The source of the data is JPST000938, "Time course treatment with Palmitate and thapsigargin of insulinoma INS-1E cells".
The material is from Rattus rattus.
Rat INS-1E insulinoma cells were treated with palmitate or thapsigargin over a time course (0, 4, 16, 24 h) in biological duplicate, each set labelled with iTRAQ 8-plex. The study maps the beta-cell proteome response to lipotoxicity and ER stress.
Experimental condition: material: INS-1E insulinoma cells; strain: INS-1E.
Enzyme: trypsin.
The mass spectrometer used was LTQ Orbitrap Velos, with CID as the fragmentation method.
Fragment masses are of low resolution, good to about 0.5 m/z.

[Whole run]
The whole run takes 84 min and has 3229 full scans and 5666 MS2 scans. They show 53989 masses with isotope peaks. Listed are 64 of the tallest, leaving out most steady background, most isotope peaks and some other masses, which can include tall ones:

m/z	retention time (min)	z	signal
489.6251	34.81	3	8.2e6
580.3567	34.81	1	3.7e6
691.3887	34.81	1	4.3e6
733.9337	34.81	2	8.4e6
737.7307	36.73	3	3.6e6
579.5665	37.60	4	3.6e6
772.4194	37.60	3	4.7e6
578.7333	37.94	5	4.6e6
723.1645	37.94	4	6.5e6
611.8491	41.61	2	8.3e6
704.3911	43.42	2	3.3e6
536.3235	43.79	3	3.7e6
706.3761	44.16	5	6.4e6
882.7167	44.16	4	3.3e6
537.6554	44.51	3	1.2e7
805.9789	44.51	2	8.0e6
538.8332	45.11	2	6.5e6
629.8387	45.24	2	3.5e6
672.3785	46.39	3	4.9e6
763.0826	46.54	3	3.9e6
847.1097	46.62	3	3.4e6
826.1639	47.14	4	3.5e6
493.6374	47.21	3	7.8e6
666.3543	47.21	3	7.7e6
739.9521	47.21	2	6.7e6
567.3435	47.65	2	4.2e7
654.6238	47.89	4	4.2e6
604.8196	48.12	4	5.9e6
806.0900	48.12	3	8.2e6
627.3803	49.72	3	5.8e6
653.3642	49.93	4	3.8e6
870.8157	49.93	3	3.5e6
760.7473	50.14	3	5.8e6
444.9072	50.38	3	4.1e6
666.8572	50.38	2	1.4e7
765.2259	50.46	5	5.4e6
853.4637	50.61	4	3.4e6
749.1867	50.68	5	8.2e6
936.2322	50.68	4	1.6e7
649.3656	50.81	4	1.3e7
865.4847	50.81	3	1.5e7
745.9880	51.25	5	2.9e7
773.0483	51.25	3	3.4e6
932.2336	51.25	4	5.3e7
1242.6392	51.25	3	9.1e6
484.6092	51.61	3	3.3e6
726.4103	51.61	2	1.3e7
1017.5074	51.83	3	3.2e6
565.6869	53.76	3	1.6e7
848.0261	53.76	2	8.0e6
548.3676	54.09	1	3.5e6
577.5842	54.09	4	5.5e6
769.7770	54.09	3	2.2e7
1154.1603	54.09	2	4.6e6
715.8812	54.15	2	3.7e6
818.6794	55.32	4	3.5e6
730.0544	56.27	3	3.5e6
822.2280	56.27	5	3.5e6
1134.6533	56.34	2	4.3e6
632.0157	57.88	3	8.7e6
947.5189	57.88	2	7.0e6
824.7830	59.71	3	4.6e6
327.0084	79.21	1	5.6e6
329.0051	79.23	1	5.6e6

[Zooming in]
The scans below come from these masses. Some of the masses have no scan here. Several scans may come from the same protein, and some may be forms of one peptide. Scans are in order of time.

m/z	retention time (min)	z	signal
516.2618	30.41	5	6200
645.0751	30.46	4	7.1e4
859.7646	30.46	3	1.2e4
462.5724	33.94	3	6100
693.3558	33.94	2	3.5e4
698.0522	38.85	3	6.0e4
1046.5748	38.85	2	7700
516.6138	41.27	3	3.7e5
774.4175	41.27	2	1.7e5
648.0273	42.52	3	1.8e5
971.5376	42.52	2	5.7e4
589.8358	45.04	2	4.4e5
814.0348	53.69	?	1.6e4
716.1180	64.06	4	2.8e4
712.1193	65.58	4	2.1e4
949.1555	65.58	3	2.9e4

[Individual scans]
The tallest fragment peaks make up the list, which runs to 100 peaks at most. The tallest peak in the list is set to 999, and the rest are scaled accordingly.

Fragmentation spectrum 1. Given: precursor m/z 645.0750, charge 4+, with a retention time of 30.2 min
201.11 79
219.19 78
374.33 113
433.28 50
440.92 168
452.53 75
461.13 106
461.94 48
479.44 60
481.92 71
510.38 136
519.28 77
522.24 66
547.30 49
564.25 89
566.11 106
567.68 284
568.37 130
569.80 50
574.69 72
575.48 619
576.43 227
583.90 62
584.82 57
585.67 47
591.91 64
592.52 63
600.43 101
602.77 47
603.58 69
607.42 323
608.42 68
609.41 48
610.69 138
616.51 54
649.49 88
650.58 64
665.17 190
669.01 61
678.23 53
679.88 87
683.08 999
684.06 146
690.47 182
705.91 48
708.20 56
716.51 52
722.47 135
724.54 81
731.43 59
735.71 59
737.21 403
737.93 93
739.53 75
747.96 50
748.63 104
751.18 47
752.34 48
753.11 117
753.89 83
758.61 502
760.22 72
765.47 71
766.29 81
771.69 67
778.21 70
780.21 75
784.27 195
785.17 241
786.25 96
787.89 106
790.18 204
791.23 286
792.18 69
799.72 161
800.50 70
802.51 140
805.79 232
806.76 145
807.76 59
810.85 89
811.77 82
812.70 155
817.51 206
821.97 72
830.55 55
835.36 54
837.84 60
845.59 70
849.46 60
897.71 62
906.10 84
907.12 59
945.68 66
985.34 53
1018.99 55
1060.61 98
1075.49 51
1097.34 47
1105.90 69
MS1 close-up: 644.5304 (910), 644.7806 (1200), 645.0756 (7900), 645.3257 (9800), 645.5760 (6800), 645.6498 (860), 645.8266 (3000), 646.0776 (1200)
Peptide matches:
1. [iTRAQ8plex]-SSLGVRDDDDM[Oxidation]GEC[Carbamidomethyl]LK[iTRAQ8plex]R - 99%
Protein: Immunity-related GTPase family M protein (Irgm, Q6AYC2, Rattus norvegicus)
Peak identities: 440.92: y4++ | 510.38: b7++ | 564.25: a3 | 567.68: b8++ | 607.42: y2 | 608.42: y2 isotope | 649.49: b4 | 665.17: y8++ | 683.08: b10++ | 722.47: y9++ | 748.63: b5 | 785.17: b12++ | 849.46: b13++

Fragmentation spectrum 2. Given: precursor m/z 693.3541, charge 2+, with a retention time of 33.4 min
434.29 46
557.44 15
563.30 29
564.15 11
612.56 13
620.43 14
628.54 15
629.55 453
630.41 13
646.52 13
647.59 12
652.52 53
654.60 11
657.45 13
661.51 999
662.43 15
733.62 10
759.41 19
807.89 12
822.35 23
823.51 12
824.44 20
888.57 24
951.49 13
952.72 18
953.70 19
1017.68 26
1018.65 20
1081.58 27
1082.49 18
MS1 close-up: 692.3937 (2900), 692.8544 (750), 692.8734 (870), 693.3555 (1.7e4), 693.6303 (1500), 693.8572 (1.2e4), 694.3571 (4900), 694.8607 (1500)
Peptide matches:
1. [iTRAQ8plex]-EEM[Oxidation]LQM[Oxidation]IR - 90%
Protein: SWI/SNF related, matrix associated, actin dependent regulator of chromatin, subfamily a, member 1 (Smarca1, A0A8I5YCJ3, Rattus norvegicus)
Peak identities: 434.29: b1 | 951.49: b5 | 1081.58: b6-NH3 | 1082.49: b6-NH3 isotope

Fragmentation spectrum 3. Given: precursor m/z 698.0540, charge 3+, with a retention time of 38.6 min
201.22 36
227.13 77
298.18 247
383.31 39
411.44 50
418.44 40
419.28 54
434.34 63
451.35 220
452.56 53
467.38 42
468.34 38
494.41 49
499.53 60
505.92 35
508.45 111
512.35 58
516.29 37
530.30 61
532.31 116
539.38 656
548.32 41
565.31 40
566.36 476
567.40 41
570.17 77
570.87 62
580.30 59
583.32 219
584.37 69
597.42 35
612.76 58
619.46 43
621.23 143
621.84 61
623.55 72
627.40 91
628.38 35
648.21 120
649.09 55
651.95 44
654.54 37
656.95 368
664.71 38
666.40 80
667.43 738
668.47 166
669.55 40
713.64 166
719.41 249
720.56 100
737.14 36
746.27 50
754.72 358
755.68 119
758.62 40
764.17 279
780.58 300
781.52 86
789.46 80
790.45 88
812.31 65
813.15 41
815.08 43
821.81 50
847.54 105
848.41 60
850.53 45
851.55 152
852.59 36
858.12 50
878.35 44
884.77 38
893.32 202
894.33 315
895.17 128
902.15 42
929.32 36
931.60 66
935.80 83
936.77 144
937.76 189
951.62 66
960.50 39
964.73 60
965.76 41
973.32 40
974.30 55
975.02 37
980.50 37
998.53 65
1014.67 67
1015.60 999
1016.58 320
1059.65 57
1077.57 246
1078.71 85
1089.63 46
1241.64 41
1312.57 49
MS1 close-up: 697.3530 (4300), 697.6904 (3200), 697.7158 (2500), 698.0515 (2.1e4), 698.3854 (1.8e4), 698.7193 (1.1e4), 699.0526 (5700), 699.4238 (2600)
Peptide matches:
1. [iTRAQ8plex]-NISNGGPAPEAITDK[iTRAQ8plex] - 99%
Protein: Phosphoglucomutase-1 (Pgm1, P38652, Rattus norvegicus)
Peak identities: 419.28: b1 | 434.34: y1-NH3 | 451.35: y1 | 508.45: b8++ | 532.31: b2 | 539.38: y7++ | 566.36: y2 | 567.40: y2 isotope | 619.46: b3 | 621.23: b10++ | 623.55: y9++ | 651.95: y10++ | 656.95: b11++ | 667.43: y3 | 668.47: y3 isotope | 713.64: b12++ | 764.17: b13++ | 780.58: y4 | 781.52: y4 isotope | 790.45: b5 | 847.54: b6 | 848.41: b6 isotope | 851.55: y5 | 852.59: y5 isotope | 980.50: y6 | 1015.60: b8 | 1016.58: b8 isotope | 1059.65: y7-H2O | 1077.57: y7 | 1078.71: y7 isotope | 1241.64: b10

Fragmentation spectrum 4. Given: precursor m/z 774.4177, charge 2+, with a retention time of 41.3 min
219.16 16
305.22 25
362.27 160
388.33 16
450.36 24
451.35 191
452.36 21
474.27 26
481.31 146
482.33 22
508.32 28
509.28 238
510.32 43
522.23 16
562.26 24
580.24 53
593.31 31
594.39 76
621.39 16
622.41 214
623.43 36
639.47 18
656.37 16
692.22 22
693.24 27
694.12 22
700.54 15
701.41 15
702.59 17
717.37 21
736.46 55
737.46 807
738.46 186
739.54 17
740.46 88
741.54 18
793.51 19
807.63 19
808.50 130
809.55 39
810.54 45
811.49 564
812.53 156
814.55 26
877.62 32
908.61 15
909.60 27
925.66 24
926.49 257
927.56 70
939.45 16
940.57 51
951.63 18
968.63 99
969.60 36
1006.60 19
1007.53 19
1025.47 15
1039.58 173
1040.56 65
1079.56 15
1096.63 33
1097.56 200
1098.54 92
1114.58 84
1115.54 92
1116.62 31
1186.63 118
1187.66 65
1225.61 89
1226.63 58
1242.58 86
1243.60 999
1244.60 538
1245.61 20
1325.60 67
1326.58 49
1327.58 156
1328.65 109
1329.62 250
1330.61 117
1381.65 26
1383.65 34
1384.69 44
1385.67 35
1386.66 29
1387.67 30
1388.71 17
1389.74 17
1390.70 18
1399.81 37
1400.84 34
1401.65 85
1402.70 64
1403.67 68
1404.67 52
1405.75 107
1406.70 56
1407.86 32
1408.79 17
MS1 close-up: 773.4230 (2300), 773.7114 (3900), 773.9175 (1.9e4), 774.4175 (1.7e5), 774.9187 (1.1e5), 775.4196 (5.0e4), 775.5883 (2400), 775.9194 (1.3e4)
Peptide matches:
1. [iTRAQ8plex]-GFLDAC[Carbamidomethyl]EK[iTRAQ8plex] - 99%
Protein: Elongation factor G, mitochondrial (Gfm1, Q07803, Rattus norvegicus)
Peak identities: 362.27: b1 | 451.35: y1 | 452.36: y1 isotope | 481.31: a2 | 509.28: b2 | 510.32: b2 isotope | 594.39: a3 | 622.41: b3 | 623.43: b3 isotope | 737.46: b4 | 738.46: b4 isotope | 740.46: y3 | 741.54: y3 isotope | 808.50: b5 | 809.55: b5 isotope | 811.49: y4 | 812.53: y4 isotope | 926.49: y5 | 927.56: y5 isotope | 940.57: a6 | 968.63: b6 | 969.60: b6 isotope | 1039.58: y6 | 1040.56: y6 isotope | 1079.56: b7-H2O | 1097.56: b7 | 1098.54: b7 isotope | 1186.63: y7 | 1187.66: y7 isotope

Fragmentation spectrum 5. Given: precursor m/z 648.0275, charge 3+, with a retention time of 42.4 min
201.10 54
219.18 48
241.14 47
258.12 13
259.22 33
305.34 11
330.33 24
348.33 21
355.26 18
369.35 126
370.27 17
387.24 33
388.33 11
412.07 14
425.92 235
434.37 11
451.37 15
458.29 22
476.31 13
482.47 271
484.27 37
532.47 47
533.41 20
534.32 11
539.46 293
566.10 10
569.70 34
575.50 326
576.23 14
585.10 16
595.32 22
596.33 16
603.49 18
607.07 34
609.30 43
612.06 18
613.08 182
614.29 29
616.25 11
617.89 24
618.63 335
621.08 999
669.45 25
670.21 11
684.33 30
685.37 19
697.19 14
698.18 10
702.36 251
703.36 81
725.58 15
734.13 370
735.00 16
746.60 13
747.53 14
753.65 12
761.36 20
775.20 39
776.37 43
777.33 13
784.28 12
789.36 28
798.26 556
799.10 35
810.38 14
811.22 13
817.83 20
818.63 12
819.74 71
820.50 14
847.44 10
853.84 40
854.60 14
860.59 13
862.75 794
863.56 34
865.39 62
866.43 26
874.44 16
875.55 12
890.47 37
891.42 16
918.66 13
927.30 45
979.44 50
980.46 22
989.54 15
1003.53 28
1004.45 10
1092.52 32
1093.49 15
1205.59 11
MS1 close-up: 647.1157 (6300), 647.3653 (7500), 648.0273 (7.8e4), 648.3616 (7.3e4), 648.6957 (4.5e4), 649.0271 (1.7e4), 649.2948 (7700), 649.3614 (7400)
Peptide matches:
1. [iTRAQ8plex]-K[iTRAQ8plex]ILNYPEQEEA - 99%
Protein: E3 ubiquitin-protein ligase MARCHF5 (Marchf5, B0BNF6, Rattus norvegicus)
Peak identities: 201.10: y2-H2O | 219.18: y2 | 348.33: y3 | 369.35: b1++ | 425.92: b2++ | 458.29: y4-H2O | 482.47: b3++ | 539.46: b4++ | 621.08: b5++ | 669.45: b6++ | 684.33: y6-H2O | 702.36: y6 | 703.36: y6 isotope | 734.13: b7++ | 798.26: b8++ | 862.75: b9++ | 865.39: y7 | 866.43: y7 isotope | 927.30: b10++ | 979.44: y8 | 980.46: y8 isotope | 1092.52: y9 | 1093.49: y9 isotope

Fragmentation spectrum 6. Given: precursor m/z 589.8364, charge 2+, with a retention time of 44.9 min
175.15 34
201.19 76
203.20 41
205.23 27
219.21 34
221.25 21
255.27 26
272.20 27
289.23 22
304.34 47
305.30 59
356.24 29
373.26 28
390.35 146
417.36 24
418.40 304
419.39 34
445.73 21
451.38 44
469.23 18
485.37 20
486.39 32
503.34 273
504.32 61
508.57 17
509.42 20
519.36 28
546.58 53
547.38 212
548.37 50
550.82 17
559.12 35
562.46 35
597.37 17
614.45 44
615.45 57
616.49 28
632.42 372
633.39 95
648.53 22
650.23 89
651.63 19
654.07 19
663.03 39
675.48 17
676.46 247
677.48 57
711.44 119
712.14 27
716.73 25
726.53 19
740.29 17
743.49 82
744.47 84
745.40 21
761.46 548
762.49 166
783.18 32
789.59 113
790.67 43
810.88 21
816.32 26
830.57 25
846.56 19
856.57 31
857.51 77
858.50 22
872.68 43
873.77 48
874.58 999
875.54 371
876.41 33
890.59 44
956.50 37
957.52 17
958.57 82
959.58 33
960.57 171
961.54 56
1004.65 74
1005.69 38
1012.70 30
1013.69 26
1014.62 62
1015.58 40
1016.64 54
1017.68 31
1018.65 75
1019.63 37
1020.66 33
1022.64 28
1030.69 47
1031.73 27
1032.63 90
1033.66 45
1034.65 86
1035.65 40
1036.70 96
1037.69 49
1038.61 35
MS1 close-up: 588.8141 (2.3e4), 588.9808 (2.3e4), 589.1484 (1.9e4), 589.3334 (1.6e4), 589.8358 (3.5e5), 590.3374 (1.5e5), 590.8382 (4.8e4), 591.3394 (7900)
Peptide matches:
1. [iTRAQ8plex]-LEELTNR - 70%
2. [iTRAQ8plex]-LEEITNR - 15%
These differ only by I and L, which have the same mass.
Protein: Coiled-coil domain containing 6 (Ccdc6, D4AEK9, Rattus norvegicus)
Peak identities, assuming the first: 175.15: y1 | 272.20: y2-NH3 | 289.23: y2 | 373.26: y3-NH3 | 390.35: a1 or y3 | 418.40: b1 | 419.39: b1 isotope | 485.37: y4-H2O | 486.39: y4-NH3 | 503.34: y4 | 504.32: y4 isotope | 519.36: a2 | 547.38: b2 | 548.37: b2 isotope | 614.45: y5-H2O | 632.42: y5 | 633.39: y5 isotope | 648.53: a3 | 676.46: b3 | 677.48: b3 isotope | 743.49: y6-H2O | 744.47: y6-NH3 | 745.40: y6-NH3 isotope | 761.46: y6 | 762.49: y6 isotope | 789.59: b4 | 790.67: b4 isotope | 890.59: b5 | 1004.65: b6 | 1005.69: b6 isotope

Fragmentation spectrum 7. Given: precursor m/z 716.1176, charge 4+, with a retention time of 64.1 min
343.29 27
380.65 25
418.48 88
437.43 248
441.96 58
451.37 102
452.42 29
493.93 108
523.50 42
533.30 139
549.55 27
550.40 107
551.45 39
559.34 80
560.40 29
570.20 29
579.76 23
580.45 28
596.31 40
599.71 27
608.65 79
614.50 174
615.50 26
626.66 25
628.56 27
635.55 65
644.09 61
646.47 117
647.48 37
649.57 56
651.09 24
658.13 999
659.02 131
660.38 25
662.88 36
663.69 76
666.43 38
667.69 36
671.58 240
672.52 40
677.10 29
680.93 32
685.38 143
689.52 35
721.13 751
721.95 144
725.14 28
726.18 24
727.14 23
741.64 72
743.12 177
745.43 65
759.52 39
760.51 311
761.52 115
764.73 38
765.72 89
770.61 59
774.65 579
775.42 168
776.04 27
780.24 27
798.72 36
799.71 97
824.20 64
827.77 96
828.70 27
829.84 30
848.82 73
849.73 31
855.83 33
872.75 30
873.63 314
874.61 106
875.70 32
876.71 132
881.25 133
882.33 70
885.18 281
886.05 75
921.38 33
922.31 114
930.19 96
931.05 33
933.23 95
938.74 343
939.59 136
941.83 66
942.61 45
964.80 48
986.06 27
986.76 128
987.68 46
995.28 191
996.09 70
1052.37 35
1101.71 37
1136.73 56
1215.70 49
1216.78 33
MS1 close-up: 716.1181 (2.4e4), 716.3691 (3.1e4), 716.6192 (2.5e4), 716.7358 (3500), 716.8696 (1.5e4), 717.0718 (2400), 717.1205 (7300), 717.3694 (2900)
Peptide matches: unassigned

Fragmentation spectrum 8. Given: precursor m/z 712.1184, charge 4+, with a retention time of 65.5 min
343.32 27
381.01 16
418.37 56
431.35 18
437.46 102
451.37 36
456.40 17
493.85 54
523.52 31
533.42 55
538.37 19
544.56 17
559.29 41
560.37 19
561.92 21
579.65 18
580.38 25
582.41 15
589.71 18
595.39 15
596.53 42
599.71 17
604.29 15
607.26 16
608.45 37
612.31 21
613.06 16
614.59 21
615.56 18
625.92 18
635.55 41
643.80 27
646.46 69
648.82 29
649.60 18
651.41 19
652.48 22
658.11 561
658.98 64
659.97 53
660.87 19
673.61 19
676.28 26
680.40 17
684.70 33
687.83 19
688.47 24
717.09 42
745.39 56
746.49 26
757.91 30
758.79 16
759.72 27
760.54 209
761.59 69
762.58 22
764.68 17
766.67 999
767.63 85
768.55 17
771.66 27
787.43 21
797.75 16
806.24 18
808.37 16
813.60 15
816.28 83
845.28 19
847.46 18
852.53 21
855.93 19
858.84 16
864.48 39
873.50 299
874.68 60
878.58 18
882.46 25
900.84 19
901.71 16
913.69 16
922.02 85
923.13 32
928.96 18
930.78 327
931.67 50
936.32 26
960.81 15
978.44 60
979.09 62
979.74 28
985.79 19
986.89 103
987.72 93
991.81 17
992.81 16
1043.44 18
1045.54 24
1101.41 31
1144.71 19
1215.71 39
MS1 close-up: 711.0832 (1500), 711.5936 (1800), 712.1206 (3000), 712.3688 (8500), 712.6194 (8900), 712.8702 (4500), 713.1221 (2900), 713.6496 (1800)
Peptide matches:
1. [iTRAQ8plex]-LDINLLDNVVNC[Carbamidomethyl]LYHGEGAQQR - 99%
Protein: Exportin-1 (Xpo1, Q80U96, Rattus norvegicus)
Peak identities: 418.37: b1 | 437.46: b5++ | 533.42: b2 | 559.29: y5 | 560.37: y5 isotope | 646.46: b3 | 658.11: b9++ or y17+++ | 688.47: y6 | 717.09: y12++ | 745.39: y7 | 746.49: y7 isotope | 760.54: b4 | 761.59: b4 isotope | 766.67: y13++ | 816.28: y14++ | 882.46: y8 | 930.78: y16++ | 986.89: y17++ | 1045.54: y9 | 1215.71: b8

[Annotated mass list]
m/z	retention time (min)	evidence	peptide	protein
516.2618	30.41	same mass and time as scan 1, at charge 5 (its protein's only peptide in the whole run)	[iTRAQ8plex]-SSLGVRDDDDM[Oxidation]GEC[Carbamidomethyl]LK[iTRAQ8plex]R	Irgm (rests on one peptide)
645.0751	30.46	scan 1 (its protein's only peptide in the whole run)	[iTRAQ8plex]-SSLGVRDDDDM[Oxidation]GEC[Carbamidomethyl]LK[iTRAQ8plex]R	Irgm (rests on one peptide)
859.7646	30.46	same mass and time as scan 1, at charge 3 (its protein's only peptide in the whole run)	[iTRAQ8plex]-SSLGVRDDDDM[Oxidation]GEC[Carbamidomethyl]LK[iTRAQ8plex]R	Irgm (rests on one peptide)
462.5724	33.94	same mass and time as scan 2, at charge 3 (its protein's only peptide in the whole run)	[iTRAQ8plex]-EEM[Oxidation]LQM[Oxidation]IR	Smarca1 (rests on one peptide)
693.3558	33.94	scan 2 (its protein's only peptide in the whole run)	[iTRAQ8plex]-EEM[Oxidation]LQM[Oxidation]IR	Smarca1 (rests on one peptide)
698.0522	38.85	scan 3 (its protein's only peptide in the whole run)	[iTRAQ8plex]-NISNGGPAPEAITDK[iTRAQ8plex]	Pgm1 (rests on one peptide)
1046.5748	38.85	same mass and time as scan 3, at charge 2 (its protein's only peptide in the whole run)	[iTRAQ8plex]-NISNGGPAPEAITDK[iTRAQ8plex]	Pgm1 (rests on one peptide)
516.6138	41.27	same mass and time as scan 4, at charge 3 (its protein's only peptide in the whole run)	[iTRAQ8plex]-GFLDAC[Carbamidomethyl]EK[iTRAQ8plex]	Gfm1 (rests on one peptide)
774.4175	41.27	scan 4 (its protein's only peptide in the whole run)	[iTRAQ8plex]-GFLDAC[Carbamidomethyl]EK[iTRAQ8plex]	Gfm1 (rests on one peptide)
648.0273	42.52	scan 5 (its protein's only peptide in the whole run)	[iTRAQ8plex]-K[iTRAQ8plex]ILNYPEQEEA	Marchf5 (rests on one peptide)
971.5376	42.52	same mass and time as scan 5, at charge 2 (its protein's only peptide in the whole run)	[iTRAQ8plex]-K[iTRAQ8plex]ILNYPEQEEA	Marchf5 (rests on one peptide)
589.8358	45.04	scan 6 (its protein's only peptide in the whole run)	[iTRAQ8plex]-LEELTNR (I or L uncertain)	Ccdc6 (rests on one peptide)
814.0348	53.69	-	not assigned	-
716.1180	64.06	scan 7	not assigned	-
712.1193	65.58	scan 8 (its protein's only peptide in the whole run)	[iTRAQ8plex]-LDINLLDNVVNC[Carbamidomethyl]LYHGEGAQQR	Xpo1 (rests on one peptide)
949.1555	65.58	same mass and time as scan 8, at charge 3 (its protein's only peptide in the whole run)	[iTRAQ8plex]-LDINLLDNVVNC[Carbamidomethyl]LYHGEGAQQR	Xpo1 (rests on one peptide)